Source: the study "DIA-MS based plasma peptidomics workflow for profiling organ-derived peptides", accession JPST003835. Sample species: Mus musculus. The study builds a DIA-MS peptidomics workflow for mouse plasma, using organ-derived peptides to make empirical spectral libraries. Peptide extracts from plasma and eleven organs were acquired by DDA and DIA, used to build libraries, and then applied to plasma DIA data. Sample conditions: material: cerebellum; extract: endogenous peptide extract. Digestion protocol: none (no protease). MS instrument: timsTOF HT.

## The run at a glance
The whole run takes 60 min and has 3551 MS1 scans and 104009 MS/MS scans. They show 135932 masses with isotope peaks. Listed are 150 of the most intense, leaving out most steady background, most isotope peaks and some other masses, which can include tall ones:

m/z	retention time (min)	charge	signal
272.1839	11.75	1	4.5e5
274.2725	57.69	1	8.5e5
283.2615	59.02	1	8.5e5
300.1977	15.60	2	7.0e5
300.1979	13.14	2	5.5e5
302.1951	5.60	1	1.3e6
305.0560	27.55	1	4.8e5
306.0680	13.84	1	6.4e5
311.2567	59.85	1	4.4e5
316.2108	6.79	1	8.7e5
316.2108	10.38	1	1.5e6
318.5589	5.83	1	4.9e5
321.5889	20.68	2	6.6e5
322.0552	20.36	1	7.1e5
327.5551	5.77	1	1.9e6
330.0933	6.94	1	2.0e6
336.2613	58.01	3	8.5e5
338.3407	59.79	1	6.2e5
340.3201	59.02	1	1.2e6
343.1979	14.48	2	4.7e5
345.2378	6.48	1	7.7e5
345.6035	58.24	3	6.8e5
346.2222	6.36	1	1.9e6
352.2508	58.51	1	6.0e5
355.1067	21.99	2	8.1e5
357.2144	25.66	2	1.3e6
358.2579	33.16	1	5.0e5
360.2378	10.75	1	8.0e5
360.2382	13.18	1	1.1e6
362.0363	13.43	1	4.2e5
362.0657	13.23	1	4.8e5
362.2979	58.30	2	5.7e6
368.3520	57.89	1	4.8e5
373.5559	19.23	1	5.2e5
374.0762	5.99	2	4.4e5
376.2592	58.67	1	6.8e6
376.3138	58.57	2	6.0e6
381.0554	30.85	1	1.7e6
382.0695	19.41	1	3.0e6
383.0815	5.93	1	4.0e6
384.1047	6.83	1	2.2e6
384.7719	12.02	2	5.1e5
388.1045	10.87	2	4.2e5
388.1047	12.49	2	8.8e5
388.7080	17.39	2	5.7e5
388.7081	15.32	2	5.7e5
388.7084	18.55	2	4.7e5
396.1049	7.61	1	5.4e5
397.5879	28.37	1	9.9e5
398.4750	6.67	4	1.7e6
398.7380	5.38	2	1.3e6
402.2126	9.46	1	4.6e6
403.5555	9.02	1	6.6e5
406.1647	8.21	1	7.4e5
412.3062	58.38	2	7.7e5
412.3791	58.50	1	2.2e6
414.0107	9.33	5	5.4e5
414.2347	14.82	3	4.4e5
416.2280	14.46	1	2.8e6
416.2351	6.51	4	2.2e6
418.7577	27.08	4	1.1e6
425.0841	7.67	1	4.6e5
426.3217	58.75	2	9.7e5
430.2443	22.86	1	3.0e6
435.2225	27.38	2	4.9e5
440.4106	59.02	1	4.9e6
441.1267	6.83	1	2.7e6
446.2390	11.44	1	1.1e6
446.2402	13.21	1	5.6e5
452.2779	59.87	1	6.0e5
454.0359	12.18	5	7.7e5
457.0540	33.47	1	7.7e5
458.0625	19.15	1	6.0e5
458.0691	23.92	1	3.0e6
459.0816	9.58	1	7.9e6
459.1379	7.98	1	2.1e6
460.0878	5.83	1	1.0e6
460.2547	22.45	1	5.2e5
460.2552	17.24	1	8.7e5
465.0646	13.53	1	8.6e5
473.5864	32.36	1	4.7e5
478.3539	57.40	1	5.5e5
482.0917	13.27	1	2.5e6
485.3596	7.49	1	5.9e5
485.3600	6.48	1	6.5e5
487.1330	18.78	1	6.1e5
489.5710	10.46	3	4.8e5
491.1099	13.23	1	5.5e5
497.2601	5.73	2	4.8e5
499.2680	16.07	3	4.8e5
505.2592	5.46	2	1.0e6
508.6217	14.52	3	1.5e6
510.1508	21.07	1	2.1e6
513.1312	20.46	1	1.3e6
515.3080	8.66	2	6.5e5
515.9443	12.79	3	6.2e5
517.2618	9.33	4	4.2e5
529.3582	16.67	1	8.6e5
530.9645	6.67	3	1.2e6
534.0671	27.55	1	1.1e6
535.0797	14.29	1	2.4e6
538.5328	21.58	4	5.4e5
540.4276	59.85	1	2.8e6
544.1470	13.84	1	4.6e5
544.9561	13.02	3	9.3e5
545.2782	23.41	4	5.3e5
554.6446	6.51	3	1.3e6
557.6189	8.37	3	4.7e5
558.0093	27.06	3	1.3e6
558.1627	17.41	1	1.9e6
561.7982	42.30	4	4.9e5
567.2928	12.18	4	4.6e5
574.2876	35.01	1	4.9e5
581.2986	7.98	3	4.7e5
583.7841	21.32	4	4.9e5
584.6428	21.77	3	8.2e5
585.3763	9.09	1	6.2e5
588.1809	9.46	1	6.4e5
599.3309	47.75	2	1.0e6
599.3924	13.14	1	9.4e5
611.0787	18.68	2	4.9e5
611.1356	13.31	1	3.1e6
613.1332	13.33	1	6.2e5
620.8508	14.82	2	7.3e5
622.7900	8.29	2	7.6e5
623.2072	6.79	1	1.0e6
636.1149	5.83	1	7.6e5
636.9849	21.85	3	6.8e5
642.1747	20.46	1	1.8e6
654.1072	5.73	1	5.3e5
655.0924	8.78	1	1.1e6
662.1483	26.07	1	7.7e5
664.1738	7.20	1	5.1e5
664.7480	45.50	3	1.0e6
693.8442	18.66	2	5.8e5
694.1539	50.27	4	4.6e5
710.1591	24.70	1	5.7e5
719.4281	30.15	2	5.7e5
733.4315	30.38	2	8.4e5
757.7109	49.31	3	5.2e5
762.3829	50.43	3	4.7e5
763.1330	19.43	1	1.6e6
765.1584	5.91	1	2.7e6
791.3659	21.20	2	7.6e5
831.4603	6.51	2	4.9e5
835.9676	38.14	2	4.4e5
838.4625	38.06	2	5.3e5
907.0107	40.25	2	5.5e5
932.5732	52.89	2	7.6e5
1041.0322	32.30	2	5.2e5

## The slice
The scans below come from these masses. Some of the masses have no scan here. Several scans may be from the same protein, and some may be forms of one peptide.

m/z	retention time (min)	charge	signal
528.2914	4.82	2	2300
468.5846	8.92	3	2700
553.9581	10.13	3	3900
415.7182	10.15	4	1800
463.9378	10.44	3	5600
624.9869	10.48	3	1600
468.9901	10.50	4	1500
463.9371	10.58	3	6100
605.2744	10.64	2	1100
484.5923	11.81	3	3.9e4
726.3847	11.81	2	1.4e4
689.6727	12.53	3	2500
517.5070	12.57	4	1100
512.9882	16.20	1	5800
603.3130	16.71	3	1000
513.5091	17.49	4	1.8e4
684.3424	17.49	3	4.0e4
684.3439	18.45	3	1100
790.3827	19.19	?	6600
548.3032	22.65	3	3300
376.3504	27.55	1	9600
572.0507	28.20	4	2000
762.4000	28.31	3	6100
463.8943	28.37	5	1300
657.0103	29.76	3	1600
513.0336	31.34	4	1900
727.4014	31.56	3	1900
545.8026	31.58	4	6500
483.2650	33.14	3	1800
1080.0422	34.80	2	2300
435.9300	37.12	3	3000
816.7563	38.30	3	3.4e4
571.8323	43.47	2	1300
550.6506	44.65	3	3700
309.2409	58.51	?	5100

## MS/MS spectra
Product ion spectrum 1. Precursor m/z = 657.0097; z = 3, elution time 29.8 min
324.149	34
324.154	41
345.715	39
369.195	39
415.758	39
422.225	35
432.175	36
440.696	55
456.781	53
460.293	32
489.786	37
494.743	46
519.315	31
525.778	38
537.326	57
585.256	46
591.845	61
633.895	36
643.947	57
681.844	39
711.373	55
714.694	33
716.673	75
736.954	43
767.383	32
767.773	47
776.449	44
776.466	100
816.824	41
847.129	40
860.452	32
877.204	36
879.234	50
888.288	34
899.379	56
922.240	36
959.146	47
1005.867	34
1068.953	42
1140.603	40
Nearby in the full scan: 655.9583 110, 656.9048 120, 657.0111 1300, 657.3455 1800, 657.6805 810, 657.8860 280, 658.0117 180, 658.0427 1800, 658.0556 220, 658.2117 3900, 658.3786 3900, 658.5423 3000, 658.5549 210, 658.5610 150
Fragment ions:
b_8-H2O^2+ 440.696
b_5 585.256
y_8 776.449
y_5 519.315
Best match: (+42.01)-SDKDPPESPVVTGVASTLK - 60%; alternatively anything else - 40%

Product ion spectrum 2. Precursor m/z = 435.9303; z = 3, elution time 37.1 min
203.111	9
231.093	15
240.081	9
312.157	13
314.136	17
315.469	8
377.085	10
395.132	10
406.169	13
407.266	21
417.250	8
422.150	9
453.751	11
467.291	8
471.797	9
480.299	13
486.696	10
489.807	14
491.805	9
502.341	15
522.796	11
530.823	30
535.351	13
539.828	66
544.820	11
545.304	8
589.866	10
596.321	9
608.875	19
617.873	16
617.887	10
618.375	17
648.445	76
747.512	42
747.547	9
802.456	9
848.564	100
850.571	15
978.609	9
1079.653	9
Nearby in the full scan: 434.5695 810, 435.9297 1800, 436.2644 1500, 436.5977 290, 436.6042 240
Fragment ions:
y_7 848.564
y_5 648.445
y_9^2+ 539.828
y_6 747.512
y_9-H2O^2+ 530.823
y_3 407.266
y_11-H2O^2+ 608.875
y_11^2+ M+1 618.375
y_11^2+ 617.873
LKFL internal 502.341
y_4 535.351
y_8-H2O^2+ 480.299
Best match: AGVTETVLKFLK - 99%

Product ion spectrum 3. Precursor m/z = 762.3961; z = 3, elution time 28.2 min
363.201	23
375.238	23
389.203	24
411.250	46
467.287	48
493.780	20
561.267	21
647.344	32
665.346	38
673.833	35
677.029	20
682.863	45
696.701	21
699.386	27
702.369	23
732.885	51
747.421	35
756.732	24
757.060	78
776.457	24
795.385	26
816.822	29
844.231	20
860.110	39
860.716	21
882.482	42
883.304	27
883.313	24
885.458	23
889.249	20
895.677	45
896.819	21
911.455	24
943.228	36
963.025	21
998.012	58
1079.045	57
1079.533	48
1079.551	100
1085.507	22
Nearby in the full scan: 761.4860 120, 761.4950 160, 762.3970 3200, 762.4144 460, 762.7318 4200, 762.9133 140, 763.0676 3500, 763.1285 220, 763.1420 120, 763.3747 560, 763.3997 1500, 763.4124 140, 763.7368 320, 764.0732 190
Fragment ions:
y_19^2+ M+1 1079.551
y_19^2+ 1079.045
y_12^2+ 682.863
y_18^3+ 665.346
y_11^2+ 647.344
b_3 363.201
y_6^2+ 375.238
b_5-H2O 561.267
Best match: KYASETLQAQSEEAKRLLGY - 90%

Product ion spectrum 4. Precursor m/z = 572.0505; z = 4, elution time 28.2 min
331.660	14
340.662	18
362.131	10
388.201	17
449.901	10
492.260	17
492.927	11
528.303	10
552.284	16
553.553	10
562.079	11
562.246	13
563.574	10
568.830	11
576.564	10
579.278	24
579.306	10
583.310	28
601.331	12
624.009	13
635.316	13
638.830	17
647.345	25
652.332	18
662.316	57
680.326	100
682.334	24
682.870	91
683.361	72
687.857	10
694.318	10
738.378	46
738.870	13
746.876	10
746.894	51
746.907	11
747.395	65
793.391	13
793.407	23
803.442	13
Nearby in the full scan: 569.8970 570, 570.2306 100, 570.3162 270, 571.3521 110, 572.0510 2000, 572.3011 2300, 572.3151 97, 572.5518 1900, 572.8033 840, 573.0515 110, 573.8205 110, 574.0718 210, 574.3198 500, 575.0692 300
Fragment ions:
b_6 680.326
y_12^2+ 682.870
y_13^2+ M+1 747.395
b_6-H2O 662.316
y_13^2+ 746.894
y_13-NH3^2+ 738.378
y_10^2+ 583.310
y_11^2+ 647.345
b_5 579.278
b_7 793.407
a_6 652.332
b_6^2+ 340.662
y_11-NH3^2+ 638.830
b_7-H2O^2+ 388.201
b_6-H2O^2+ 331.660
b_5-NH3 562.246
y_14^2+ 803.442
Best match: KYASETLQAQSEEAKRLLGY - 90%

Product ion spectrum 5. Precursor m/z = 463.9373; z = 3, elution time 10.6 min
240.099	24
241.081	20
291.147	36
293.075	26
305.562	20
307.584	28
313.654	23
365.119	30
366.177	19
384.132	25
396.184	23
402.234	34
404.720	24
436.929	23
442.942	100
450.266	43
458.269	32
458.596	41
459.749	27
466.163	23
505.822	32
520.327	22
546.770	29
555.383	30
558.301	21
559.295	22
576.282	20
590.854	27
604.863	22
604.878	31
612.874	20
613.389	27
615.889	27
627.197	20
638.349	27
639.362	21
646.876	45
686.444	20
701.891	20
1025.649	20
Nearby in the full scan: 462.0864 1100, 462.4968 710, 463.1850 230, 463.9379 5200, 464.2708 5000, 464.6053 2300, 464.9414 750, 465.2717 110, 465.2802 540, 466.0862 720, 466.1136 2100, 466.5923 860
Fragment ions:
y_11^2+ 646.876
b_8^2+ 450.266
precursor-NH3^3+ 458.269
y_5-CH4SO 555.383
y_11-NH3^2+ 638.349
b_6-NH3^2+ 313.654
b_11^2+ 612.874
b_4-H2O 366.177
Best match: PNTAMKKKVLLM(+15.99) - 60%; alternatively PNTAM(+15.99)KKKVLLM - 30%
The fragments leave the site open.

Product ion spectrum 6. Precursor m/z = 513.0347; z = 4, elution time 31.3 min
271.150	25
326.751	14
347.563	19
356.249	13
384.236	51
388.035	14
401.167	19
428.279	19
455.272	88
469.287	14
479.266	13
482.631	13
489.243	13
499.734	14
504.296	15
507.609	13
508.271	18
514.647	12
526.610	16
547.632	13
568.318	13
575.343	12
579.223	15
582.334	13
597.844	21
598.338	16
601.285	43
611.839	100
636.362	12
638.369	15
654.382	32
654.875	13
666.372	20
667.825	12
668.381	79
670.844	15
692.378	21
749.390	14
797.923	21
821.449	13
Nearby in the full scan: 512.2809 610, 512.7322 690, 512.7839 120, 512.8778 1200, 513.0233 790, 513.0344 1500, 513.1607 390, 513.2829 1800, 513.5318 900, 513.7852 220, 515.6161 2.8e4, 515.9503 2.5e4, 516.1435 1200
Fragment ions: none made
Best match: no reliable match

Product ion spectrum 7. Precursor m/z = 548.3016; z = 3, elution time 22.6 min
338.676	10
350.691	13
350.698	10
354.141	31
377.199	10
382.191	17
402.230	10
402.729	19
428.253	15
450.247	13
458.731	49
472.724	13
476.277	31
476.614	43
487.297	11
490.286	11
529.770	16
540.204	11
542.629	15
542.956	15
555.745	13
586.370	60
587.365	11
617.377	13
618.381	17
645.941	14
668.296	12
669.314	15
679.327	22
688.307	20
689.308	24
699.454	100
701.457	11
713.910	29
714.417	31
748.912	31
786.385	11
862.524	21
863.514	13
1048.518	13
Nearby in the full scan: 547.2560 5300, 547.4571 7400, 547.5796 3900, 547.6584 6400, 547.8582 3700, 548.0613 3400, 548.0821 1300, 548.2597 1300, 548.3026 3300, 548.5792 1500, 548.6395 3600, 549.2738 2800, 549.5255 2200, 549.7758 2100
Fragment ions:
y_6 699.454
y_5 586.370
y_12^3+ M+1 476.614
b_3 354.141
y_12^2+ M+1 714.417
b_13^2+ 748.912
y_12^3+ 476.277
y_12^2+ 713.910
y_7 862.524
b_7-H2O^2+ 382.191
precursor-NH3^3+ 542.629
b_8^2+ 472.724
b_6 668.296
b_5 540.204
y_4 487.297
Best match: SEHGEKLYLVRALQ - 99%

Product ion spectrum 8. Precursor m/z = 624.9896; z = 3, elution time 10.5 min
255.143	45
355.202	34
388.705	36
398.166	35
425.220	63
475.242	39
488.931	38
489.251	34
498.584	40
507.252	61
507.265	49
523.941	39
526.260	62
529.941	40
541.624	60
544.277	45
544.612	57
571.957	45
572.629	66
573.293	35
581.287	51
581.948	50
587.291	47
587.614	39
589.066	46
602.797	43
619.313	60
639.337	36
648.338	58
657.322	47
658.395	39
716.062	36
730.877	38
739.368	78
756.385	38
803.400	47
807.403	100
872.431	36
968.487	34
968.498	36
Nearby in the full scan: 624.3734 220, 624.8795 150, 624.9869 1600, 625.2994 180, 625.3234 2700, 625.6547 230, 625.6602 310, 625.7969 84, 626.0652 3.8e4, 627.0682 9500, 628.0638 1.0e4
Fragment ions:
b_15^2+ 807.403
y_14-NH3^2+ 739.368
y_4 526.260
b_4 507.252
y_15^3+ 541.624
precursor-NH3^3+ 619.313
y_12^2+ 648.338
y_15-NH3^2+ 803.400
y_8-H2O^2+ 475.242
y_12-H2O^2+ 639.337
b_4-H2O 489.251
Best match: SYKQAGGTIESPKEHQL - 85%; alternatively anything else - 15%

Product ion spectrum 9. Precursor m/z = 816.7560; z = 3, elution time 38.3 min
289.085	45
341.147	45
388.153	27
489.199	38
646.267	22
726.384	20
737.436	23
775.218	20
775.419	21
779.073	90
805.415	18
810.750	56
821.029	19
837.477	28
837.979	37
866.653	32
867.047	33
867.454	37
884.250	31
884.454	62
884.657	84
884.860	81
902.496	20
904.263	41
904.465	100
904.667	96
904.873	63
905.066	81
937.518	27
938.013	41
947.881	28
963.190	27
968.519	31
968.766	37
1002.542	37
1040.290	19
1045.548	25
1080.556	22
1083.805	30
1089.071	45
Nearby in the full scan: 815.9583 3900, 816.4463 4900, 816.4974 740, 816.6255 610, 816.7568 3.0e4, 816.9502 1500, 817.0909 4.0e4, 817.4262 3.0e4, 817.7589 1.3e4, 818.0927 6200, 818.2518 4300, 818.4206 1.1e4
Fragment ions:
y_22^3+ 779.073
precursor-H2O^3+ 810.750
b_4-H2O 341.147
y_20^2+ 1089.071
y_17^2+ M+1 938.013
y_15^2+ M+1 837.979
y_15^2+ 837.477
y_17^2+ 937.518
y_19^2+ 1045.548
y_13^2+ 737.436
y_20-NH3^2+ 1080.556
b_7 646.267
y_20^3+ 726.384
Best match: (+42.01)-AGTSSEAEAEALAAARERSRLFL - 90%

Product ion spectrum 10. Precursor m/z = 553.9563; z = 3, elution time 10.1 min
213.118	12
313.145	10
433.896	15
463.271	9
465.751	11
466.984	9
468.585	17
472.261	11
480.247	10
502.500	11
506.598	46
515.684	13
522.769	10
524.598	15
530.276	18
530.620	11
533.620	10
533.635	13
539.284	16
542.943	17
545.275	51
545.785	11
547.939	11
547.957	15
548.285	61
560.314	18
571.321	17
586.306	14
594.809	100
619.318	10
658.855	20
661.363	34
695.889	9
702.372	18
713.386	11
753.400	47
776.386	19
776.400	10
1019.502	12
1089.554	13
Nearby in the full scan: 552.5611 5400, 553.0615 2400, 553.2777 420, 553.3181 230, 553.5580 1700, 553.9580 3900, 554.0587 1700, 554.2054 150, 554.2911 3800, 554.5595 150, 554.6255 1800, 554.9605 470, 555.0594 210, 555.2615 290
Fragment ions:
y_11^2+ 594.809
precursor-NH3^3+ 548.285
y_10^2+ 545.275
y_14^3+ 506.598
y_12^2+ 658.855
y_13^2+ 702.372
y_15^3+ 530.276
b_6 571.321
y_13^3+ 468.585
precursor-H2O^3+ 547.957
y_11-NH3^2+ 586.306
y_10 1089.554
b_5 472.261
b_14^2+ 695.889
Best match: AANSKVAFSAVRSTNH - 90%

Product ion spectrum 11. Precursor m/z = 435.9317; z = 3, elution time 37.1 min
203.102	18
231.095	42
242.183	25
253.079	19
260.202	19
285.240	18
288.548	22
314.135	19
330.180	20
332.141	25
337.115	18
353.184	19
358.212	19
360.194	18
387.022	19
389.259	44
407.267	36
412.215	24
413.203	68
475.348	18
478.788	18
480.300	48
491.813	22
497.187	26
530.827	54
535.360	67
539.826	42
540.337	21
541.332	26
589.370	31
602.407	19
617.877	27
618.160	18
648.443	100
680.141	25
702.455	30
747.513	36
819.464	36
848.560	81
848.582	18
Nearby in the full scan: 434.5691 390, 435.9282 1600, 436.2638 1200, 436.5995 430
Same precursor as scan 2 and at about the same time. Shared peaks include that scan's y_3, y_4, y_5, y_6, y_7, y_9^2+ and y_11^2+.
Fragment ions:
y_5 648.443
y_7 848.560
y_4 535.360
y_9-H2O^2+ 530.827
y_8-H2O^2+ 480.300
y_9^2+ 539.826
TE internal 231.095
y_3 407.267
y_6 747.513
y_10^2+ 589.370
y_11^2+ 617.877
y_2 260.202
TE-CO internal 203.102
Best match: AGVTETVLKFLK - 99%

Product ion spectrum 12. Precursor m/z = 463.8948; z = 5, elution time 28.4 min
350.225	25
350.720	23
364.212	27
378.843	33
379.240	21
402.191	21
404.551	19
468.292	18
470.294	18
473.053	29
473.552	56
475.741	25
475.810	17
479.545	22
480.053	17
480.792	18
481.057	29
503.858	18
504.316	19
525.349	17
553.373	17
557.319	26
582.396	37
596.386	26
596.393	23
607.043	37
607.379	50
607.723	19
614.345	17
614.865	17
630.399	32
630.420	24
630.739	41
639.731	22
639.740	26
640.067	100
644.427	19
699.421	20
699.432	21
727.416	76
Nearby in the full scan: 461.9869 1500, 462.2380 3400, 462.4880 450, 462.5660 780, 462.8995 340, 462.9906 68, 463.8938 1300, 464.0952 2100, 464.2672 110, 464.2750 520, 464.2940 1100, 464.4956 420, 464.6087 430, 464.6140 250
Fragment ions:
b_8 727.416
b_8^2+ 364.212
b_6 557.319
b_19^3+ 639.731
a_8 699.421
b_7 614.345
Best match: ARGGSKGIPLKNIKRLAGVPLIG - 60%; alternatively anything else - 40%

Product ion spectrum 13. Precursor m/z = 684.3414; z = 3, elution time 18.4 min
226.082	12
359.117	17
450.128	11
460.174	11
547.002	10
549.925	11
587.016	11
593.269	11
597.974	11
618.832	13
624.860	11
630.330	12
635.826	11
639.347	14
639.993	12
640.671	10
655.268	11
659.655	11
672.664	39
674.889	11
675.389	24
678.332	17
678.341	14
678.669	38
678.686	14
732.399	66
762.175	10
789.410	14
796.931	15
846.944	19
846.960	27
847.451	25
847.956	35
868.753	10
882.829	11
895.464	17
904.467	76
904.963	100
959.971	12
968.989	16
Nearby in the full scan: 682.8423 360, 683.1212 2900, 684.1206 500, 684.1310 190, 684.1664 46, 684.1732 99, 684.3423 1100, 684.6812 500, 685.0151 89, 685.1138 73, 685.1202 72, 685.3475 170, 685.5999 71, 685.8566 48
Fragment ions:
y_16^2+ M+1 904.963
y_16^2+ 904.467
y_13^2+ 732.399
precursor-NH3^3+ 678.669
y_15^2+ M+2 847.956
y_15^2+ M+1 847.451
y_15^2+ 846.944
b_3 359.117
y_16-H2O^2+ 895.464
precursor-H2O^3+ 678.341
b_2-H2O 226.082
y_17-NH3^2+ 959.971
y_12^2+ 674.889
b_4 460.174
Best match: DQDTQDTTATEKGLRMLK - 90%

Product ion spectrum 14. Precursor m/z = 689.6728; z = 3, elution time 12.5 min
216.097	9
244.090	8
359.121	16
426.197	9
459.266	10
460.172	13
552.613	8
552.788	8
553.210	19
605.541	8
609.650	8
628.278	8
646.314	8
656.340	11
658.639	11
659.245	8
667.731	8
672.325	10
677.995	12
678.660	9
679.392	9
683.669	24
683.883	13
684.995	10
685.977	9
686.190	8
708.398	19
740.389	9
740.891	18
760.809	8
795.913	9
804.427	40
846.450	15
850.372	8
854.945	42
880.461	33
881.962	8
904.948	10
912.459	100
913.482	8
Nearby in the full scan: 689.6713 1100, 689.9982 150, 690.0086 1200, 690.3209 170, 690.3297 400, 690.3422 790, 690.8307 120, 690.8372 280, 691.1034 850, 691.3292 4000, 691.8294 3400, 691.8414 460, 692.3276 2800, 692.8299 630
Against scan 13, this peptide measures about 15.99 Da heavier. Recurring here: scan 13's b_3 and b_4. Shifted by that mass, divided by the ion's charge: scan 13's y_13^2+ to 740.389, y_15^2+ to 854.945, y_16^2+ to 912.459.
Fragment ions:
y_16^2+ 912.459
y_15^2+ 854.945
y_14^2+ 804.427
y_16-CH4SO^2+ 880.461
precursor-H2O^3+ 683.669
y_13-CH4SO^2+ 708.398
b_3 359.121
y_15-NH3^2+ 846.450
b_4 460.172
a_2 216.097
y_13^2+ 740.389
y_14-NH3^2+ 795.913
b_2 244.090
Best match: DQDTQDTTATEKGLRM(+15.99)LK - 60%; alternatively anything else - 40%

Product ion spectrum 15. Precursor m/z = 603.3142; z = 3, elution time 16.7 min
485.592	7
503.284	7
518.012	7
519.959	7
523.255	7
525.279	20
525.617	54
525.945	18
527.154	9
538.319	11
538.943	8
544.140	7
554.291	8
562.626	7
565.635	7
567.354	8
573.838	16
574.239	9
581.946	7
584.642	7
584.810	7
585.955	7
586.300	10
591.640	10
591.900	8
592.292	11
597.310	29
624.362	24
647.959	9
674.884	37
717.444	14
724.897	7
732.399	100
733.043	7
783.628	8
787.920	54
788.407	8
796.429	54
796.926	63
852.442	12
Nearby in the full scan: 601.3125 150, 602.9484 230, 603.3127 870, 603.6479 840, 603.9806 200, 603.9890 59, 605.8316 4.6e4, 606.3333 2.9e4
Fragment ions:
y_13^2+ 732.399
y_14^2+ M+1 796.926
y_14-NH3^2+ 787.920
y_14^2+ 796.429
y_12^2+ 674.884
precursor-H2O^3+ 597.310
y_11^2+ 624.362
y_10^2+ 573.838
y_6 717.444
y_9^2+ 538.319
Best match: DTQDTTATEKGLRMLK - 90%

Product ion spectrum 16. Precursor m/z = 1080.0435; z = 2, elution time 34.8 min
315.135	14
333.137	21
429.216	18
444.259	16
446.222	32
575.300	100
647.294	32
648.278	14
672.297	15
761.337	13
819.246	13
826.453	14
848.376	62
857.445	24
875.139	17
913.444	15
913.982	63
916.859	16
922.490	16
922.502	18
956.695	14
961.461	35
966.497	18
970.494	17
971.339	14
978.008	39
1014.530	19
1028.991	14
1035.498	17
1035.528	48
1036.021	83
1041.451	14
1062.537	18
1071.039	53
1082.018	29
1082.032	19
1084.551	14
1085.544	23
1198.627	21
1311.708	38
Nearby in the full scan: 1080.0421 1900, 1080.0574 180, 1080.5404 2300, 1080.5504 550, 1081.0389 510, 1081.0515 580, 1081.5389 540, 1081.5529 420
Fragment ions:
b_5 575.300
b_19^2+ M+1 1036.021
b_17^2+ 913.982
y_8 848.376
precursor-H2O^2+ 1071.039
b_19^2+ 1035.528
b_18^2+ 978.008
b_12 1311.708
y_9 961.461
y_6 647.294
y_4 446.222
b_16^2+ 857.445
b_10 1085.544
y_3 333.137
b_11 1198.627
y_19^2+ 1014.530
PAFK internal 444.259
y_3-H2O 315.135
y_7 761.337
Best match: MPAFKPGEQVLLSNSNLQDA - 99%

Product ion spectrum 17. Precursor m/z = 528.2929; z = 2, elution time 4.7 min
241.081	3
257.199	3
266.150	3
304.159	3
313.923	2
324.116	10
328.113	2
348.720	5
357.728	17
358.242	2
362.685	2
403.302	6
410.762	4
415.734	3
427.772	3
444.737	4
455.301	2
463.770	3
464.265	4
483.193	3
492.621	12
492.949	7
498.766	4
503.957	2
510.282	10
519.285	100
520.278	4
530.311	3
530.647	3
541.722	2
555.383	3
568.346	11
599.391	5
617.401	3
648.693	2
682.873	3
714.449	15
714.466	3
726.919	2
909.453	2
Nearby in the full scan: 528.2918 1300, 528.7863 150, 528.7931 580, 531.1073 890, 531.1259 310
Fragment ions:
precursor-H2O^2+ 519.285
y_6^2+ 357.728
y_6 714.449
PDVKK internal 568.346
b_3-H2O 324.116
y_3 403.302
y_6-H2O^2+ 348.720
y_5-H2O 599.391
y_8^2+ 463.770
y_2-H2O 257.199
y_5 617.401
DPD internal 328.113
b_8 909.453
Best match: EPDPDVKKK - 99%

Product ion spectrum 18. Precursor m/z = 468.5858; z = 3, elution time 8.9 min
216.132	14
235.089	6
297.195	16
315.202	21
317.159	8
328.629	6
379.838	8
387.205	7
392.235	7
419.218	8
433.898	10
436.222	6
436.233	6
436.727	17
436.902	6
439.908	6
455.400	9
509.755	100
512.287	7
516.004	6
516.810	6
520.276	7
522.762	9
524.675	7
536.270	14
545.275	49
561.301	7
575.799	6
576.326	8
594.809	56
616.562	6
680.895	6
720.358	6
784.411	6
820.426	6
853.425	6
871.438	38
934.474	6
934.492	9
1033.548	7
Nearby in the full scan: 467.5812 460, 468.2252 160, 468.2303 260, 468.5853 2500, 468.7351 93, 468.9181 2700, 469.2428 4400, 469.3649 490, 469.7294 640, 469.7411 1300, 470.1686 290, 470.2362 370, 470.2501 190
Compared with scan 10, the neutral mass is about 256.11 Da lighter. Recurring here: scan 10's y_10^2+ and y_11^2+. Shifted by that mass: that scan's b_6 to 315.202 (b_3 here).
Fragment ions:
y_9^2+ 509.755
y_11^2+ 594.809
y_10^2+ 545.275
y_8 871.438
b_3 315.202
b_3-H2O 297.195
b_2 216.132
y_10-H2O^2+ 536.270
y_7 784.411
y_8^2+ 436.222
y_8-H2O 853.425
Best match: SKVAFSAVRSTNH - 90%

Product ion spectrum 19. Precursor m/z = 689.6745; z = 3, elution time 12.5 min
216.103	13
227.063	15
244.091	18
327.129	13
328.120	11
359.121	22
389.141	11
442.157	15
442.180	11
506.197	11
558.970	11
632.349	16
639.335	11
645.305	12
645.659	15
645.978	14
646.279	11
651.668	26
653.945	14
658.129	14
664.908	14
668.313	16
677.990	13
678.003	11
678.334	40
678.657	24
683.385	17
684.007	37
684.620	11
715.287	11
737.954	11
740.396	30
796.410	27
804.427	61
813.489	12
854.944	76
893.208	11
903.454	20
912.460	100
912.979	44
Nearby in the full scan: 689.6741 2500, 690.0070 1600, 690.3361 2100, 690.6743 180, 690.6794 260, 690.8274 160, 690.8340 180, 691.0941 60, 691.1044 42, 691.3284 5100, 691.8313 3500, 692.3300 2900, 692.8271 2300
Relative to scan 13, this peptide measures about 16.00 Da heavier. The peaks in common include scan 13's b_3. Moved by the same mass, divided by the ion's charge: that scan's y_13^2+ to 740.396, y_15^2+ to 854.944, y_16^2+ to 912.460.
Fragment ions:
y_16^2+ 912.460
y_15^2+ 854.944
y_14^2+ 804.427
precursor-NH3^3+ 684.007
y_13^2+ 740.396
b_3 359.121
y_16-H2O^2+ 903.454
b_2 244.091
y_11^2+ 632.349
b_4-H2O 442.157
b_2-NH3 227.063
Best match: DQDTQDTTATEKGLRM(+15.99)LK - 90%

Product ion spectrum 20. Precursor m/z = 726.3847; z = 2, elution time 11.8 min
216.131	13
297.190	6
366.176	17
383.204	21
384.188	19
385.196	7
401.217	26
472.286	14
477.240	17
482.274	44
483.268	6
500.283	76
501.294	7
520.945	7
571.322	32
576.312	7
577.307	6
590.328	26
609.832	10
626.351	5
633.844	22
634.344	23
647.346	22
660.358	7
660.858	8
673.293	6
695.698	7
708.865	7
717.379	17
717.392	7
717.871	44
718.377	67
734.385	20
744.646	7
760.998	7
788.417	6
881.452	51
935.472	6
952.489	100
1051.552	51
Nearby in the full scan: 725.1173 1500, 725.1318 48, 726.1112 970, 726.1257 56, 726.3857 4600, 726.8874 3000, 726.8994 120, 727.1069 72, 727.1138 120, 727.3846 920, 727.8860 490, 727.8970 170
Fragment ions:
y_9 952.489
b_5 500.283
b_7 718.377
y_10 1051.552
y_8 881.452
b_5-H2O 482.274
precursor-NH3^2+ 717.871
b_6 571.322
b_4 401.217
y_11^2+ 590.328
y_12^2+ M+1 634.344
y_12^2+ 633.844
y_6 647.346
b_4-H2O 383.204
y_7 734.385
b_4-NH3 384.188
y_4 477.240
precursor-H2O^2+ 717.379
a_5 472.286
b_12^2+ 609.832
b_13^2+ M+1 660.858
y_5 576.312
b_13^2+ 660.358
y_9-NH3 935.472
Best match: ANSKVAFSAVRSTN - 99%

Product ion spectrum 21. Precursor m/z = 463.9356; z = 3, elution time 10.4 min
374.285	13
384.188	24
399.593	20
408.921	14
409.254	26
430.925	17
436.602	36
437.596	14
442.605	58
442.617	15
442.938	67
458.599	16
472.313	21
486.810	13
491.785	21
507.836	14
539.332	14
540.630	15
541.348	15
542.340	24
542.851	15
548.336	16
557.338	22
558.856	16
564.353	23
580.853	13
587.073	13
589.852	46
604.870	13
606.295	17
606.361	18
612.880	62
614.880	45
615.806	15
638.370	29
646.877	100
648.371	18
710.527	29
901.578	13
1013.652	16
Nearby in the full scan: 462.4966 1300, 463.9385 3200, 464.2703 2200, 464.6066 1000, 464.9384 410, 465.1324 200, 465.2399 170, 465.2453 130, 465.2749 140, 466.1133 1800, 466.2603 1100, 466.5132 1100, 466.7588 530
Fragment ions:
y_11^2+ 646.877
precursor-CH4SO^3+ M+1 442.938
b_11^2+ 612.880
precursor-CH4SO^3+ 442.605
y_10^2+ 589.852
y_11-CH4SO^2+ 614.880
y_11-NH3^2+ 638.370
b_4 384.188
y_9-CH4SO 1013.652
y_9^2+ 539.332
y_10-H2O^2+ 580.853
Best match: PNTAMKKKVLLM(+15.99) - 75%; alternatively PNTAM(+15.99)KKKVLLM - 15%
The fragments leave the site open.

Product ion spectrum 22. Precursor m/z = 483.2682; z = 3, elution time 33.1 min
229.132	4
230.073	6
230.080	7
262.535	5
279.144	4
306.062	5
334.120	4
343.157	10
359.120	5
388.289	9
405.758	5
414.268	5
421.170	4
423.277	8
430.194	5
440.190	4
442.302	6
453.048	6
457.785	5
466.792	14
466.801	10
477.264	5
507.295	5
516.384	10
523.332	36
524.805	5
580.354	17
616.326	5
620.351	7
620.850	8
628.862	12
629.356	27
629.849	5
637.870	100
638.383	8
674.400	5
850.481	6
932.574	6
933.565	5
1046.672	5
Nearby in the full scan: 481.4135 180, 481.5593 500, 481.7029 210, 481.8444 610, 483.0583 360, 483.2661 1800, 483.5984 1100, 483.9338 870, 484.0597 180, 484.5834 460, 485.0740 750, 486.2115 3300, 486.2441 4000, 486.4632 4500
Fragment ions:
y_11^2+ 637.870
y_9^2+ 523.332
y_11-NH3^2+ 629.356
y_10^2+ 580.354
y_8^2+ 466.792
y_11-H2O^2+ 628.862
DNL internal 343.157
y_4 516.384
y_3 388.289
y_7^2+ 423.277
y_8 932.574
y_7-H2O^2+ 414.268
y_8-H2O^2+ 457.785
DNLS internal 430.194
precursor-H2O^3+ 477.264
Best match: (+42.01)-MDNLSDTLKKLK - 99%

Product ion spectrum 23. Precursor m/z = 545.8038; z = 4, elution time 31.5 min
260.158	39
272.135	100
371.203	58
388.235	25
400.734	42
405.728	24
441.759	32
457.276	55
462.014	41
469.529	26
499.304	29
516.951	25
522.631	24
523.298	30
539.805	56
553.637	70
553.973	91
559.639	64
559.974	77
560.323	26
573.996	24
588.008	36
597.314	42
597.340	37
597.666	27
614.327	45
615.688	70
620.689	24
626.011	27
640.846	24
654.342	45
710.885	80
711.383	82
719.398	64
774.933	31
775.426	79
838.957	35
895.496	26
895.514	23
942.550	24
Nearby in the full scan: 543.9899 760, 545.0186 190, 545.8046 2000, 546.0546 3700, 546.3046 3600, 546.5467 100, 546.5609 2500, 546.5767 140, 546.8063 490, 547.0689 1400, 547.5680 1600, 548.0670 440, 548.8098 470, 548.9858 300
Fragment ions:
b_2 272.135
b_12^2+ M+1 711.383
b_12^2+ 710.885
y_13-NH3^2+ 775.426
b_14^3+ M+1 559.974
b_14^3+ 559.639
b_3 371.203
b_9^2+ 539.805
b_5 614.327
b_11^2+ 654.342
b_10^2+ 597.314
y_2 260.158
b_15^3+ 597.340
b_14^2+ 838.957
b_13^2+ 774.933
b_4 499.304
b_15^2+ 895.496
b_13^3+ 516.951
b_7-H2O^2+ 405.728
Best match: RDVKDTILHDNLKQLMLQ - 99%

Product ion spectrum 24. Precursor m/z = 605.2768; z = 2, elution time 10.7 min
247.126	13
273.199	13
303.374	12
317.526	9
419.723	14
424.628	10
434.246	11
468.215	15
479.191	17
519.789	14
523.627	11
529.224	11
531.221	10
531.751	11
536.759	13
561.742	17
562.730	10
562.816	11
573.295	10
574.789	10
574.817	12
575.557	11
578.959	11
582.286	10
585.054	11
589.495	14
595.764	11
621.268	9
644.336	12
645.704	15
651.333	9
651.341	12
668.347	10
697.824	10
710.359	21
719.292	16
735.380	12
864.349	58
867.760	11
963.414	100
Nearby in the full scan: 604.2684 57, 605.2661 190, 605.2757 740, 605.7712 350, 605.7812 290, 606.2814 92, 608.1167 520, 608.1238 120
Fragment ions: none made
Best match: unidentified

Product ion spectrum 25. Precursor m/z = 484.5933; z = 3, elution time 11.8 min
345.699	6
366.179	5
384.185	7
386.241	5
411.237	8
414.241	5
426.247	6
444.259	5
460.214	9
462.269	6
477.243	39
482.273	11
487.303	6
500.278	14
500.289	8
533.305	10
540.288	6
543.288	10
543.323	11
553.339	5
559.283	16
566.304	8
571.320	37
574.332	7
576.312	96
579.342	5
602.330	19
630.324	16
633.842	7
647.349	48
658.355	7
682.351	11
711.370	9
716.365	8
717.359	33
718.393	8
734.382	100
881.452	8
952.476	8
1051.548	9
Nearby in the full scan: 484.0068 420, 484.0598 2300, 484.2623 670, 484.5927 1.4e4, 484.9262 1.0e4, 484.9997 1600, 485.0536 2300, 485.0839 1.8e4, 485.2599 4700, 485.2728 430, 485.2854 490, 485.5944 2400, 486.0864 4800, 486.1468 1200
The same neutral mass as scan 20, in a different charge state and at about the same time. Recurring here: scan 20's y_4, y_5, y_6, y_7, y_8, y_9, y_10 and y_12^2+.
Fragment ions:
y_7 734.382
y_5 576.312
y_6 647.349
y_4 477.243
b_6 571.320
y_7-NH3 717.359
y_6-NH3 630.324
y_5-NH3 559.283
b_5 500.278
a_6 543.323
y_13-NH3^2+ 682.351
b_5-H2O 482.273
y_4-NH3 460.214
y_10 1051.548
y_9 952.476
y_8 881.452
b_7 718.393
y_7-H2O 716.365
y_12^2+ 633.842
b_4-NH3 384.185
SKVA internal 386.241
VRST internal 444.259
Best match: ANSKVAFSAVRSTN - 99%

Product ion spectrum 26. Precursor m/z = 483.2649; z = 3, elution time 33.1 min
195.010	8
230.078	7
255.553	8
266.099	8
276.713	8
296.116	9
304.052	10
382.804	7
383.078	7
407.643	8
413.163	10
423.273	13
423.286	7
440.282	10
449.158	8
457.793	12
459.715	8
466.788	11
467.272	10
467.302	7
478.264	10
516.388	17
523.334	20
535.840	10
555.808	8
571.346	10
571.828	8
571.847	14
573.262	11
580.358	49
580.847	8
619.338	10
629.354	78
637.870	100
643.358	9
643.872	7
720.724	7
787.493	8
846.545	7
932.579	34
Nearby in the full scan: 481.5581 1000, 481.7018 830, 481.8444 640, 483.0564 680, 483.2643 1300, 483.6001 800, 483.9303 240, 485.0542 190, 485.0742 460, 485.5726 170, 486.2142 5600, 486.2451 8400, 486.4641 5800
The same precursor as scan 22 and at about the same time. Recurring here: scan 22's y_4, y_7^2+, y_8, y_8^2+, y_9^2+, y_10^2+ and y_11^2+.
Fragment ions:
y_11^2+ 637.870
y_11-NH3^2+ 629.354
y_10^2+ 580.358
y_8 932.579
y_9^2+ 523.334
y_4 516.388
y_10-NH3^2+ 571.847
y_7^2+ 423.273
y_8-H2O^2+ 457.793
y_8^2+ 466.788
y_10-H2O^2+ 571.346
DN internal 230.078
Best match: (+42.01)-MDNLSDTLKKLK - 99%

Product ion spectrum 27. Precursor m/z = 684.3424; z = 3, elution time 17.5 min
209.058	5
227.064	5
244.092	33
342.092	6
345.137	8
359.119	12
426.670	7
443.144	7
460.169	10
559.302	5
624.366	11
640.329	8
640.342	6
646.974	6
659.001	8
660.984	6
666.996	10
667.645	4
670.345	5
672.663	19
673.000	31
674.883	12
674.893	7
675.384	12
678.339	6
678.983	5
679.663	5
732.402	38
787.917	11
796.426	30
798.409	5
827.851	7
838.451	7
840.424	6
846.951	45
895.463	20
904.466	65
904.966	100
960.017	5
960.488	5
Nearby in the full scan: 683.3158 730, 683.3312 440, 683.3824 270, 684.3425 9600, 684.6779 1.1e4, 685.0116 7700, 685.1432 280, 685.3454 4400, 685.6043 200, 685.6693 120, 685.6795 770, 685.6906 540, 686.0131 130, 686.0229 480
The same precursor as scan 13. The peaks in common include scan 13's b_3, b_4, y_12^2+, y_13^2+, y_15^2+ and y_16^2+.
Fragment ions:
y_16^2+ M+1 904.966
y_16^2+ 904.466
y_15^2+ 846.951
y_13^2+ 732.402
b_2 244.092
y_14^2+ 796.426
y_16-H2O^2+ 895.463
y_12^2+ M+1 675.384
y_12^2+ 674.883
b_3 359.119
y_11^2+ 624.366
y_14-NH3^2+ 787.917
b_4 460.169
QDT internal 345.137
b_4-NH3 443.144
b_3-NH3 342.092
precursor-H2O^3+ 678.339
b_2-NH3 227.064
Best match: DQDTQDTTATEKGLRMLK - 90%

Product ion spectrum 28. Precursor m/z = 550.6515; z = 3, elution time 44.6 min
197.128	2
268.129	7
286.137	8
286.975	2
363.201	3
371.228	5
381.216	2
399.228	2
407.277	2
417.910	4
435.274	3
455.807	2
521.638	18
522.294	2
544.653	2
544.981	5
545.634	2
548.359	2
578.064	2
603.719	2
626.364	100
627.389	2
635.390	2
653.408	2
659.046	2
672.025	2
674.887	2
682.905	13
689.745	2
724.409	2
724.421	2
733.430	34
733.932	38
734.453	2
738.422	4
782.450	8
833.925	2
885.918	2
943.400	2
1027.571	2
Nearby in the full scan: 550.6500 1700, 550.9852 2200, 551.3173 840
Fragment ions:
y_10^2+ 626.364
y_12^2+ M+1 733.932
y_12^2+ 733.430
y_13^3+ 521.638
y_11^2+ 682.905
b_3 286.137
b_3-H2O 268.129
a_4 371.228
precursor-NH3^3+ 544.981
b_13^2+ 738.422
y_3 435.274
y_12-H2O^2+ 724.421
b_4-H2O 381.216
y_5 635.390
precursor-H2O^3+ 544.653
b_4 399.228
y_4 548.359
Best match: SPTIPSRLYSLLFR - 99%

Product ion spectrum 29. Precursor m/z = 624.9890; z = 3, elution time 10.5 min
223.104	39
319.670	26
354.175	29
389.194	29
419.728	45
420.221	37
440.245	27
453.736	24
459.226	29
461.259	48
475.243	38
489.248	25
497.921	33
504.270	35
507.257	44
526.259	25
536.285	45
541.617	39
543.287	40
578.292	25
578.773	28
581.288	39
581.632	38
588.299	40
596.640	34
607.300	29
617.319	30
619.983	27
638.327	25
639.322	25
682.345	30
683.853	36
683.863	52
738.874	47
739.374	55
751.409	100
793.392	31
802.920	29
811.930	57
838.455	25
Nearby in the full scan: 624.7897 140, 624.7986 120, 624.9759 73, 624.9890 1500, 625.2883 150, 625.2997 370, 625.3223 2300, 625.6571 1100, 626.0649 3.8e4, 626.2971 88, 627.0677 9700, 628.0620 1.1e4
Fragment ions:
y_6 751.409
y_15^2+ 811.930
y_14-NH3^2+ 739.374
b_14^2+ 738.874
y_7^2+ 419.728
b_4 507.257
a_2 223.104
y_8-H2O^2+ 475.243
YKQ internal 420.221
y_13^2+ 683.853
b_8 793.392
y_15-H2O^2+ 802.920
y_4 526.259
y_12-H2O^2+ 639.322
b_4-H2O 489.248
b_5 578.292
y_7 838.455
b_9^2+ 453.736
Best match: SYKQAGGTIESPKEHQL - 99%

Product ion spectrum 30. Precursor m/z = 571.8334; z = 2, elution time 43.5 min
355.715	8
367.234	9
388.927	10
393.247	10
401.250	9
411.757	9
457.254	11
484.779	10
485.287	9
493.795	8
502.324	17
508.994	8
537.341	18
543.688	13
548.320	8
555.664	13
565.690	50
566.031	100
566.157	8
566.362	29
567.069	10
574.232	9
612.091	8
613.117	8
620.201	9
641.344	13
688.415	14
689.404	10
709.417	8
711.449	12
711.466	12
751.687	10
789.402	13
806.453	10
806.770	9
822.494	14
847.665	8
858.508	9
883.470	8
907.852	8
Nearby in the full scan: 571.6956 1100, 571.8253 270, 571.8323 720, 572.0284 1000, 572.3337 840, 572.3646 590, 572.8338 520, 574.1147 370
Fragment ions:
y_4 502.324
y_5 688.415
b_6 641.344
y_8-H2O^2+ 484.779
y_4-NH3 485.287
y_7 858.508
y_6^2+ 401.250
y_8^2+ 493.795
Best match: GVQGLWKLLE - 99%

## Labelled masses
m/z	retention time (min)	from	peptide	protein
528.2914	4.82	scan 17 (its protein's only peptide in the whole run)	EPDPDVKKK	Impact (rests on one peptide)
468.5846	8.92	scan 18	SKVAFSAVRSTNH	Cbln4
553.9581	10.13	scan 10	AANSKVAFSAVRSTNH	Cbln4
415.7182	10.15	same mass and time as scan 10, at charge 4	AANSKVAFSAVRSTNH	Cbln4
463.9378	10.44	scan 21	PNTAMKKKVLLM(+15.99) (site uncertain)	Rraga
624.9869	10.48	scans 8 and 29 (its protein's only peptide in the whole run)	SYKQAGGTIESPKEHQL	Pcdh9 (rests on one peptide)
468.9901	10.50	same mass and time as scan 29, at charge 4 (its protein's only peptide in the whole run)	SYKQAGGTIESPKEHQL	Pcdh9 (rests on one peptide)
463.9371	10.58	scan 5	PNTAMKKKVLLM(+15.99) (site uncertain)	Rraga
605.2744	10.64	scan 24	unknown	-
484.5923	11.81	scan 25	ANSKVAFSAVRSTN	Cbln4
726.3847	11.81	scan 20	ANSKVAFSAVRSTN	Cbln4
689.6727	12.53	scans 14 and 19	DQDTQDTTATEKGLRM(+15.99)LK	Ncan
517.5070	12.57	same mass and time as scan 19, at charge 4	DQDTQDTTATEKGLRM(+15.99)LK	Ncan
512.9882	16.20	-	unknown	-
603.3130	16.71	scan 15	DTQDTTATEKGLRMLK	Ncan
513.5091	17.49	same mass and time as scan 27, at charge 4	DQDTQDTTATEKGLRMLK	Ncan
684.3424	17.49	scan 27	DQDTQDTTATEKGLRMLK	Ncan
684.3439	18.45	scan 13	DQDTQDTTATEKGLRMLK	Ncan
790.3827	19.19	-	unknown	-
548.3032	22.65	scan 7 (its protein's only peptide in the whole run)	SEHGEKLYLVRALQ	Nck2 (rests on one peptide)
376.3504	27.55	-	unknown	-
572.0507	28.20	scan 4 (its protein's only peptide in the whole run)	KYASETLQAQSEEAKRLLGY	Isy1 (rests on one peptide)
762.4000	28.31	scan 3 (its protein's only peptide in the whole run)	KYASETLQAQSEEAKRLLGY	Isy1 (rests on one peptide)
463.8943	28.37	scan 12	ARGGSKGIPLKNIKRLAGVPLIG (uncertain)	Cmas, if the peptide is right
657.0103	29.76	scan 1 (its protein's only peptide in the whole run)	(+42.01)-SDKDPPESPVVTGVASTLK (uncertain)	Fam114a2, if the peptide is right (rests on one peptide)
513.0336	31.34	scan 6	unknown	-
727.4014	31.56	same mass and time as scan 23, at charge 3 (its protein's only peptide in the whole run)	RDVKDTILHDNLKQLMLQ	Gna13 (rests on one peptide)
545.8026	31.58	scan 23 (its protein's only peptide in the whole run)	RDVKDTILHDNLKQLMLQ	Gna13 (rests on one peptide)
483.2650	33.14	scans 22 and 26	(+42.01)-MDNLSDTLKKLK	Rap1gds1
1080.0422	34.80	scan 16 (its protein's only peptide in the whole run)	MPAFKPGEQVLLSNSNLQDA	Ciapin1 (rests on one peptide)
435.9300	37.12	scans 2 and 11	AGVTETVLKFLK	Rap1gds1
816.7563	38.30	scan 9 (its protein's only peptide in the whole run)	(+42.01)-AGTSSEAEAEALAAARERSRLFL	Tp53rkb (rests on one peptide)
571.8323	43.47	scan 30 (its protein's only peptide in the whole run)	GVQGLWKLLE	Ercc5 (rests on one peptide)
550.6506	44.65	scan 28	SPTIPSRLYSLLFR	Uqcr10
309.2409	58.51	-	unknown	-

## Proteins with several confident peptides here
- Scans 2, 11, 22 and 26: 2 peptides of Rap1 GTPase-GDP dissociation stimulator 1 (Rap1gds1, E9Q912). These scans cover residues 1-12 and 401-412 of its 607 residues.
- Scans 10, 18, 20 and 25: 3 peptides of Cerebellin-4 (Cbln4, Q8BME9). These scans cover residues 63-78 of its 198 residues.
- Scans 13, 15, 19 and 27: 2 peptides of Neurocan core protein (Ncan, P55066). These scans cover residues 23-40 of its 1268 residues. Scan 14 may belong here too.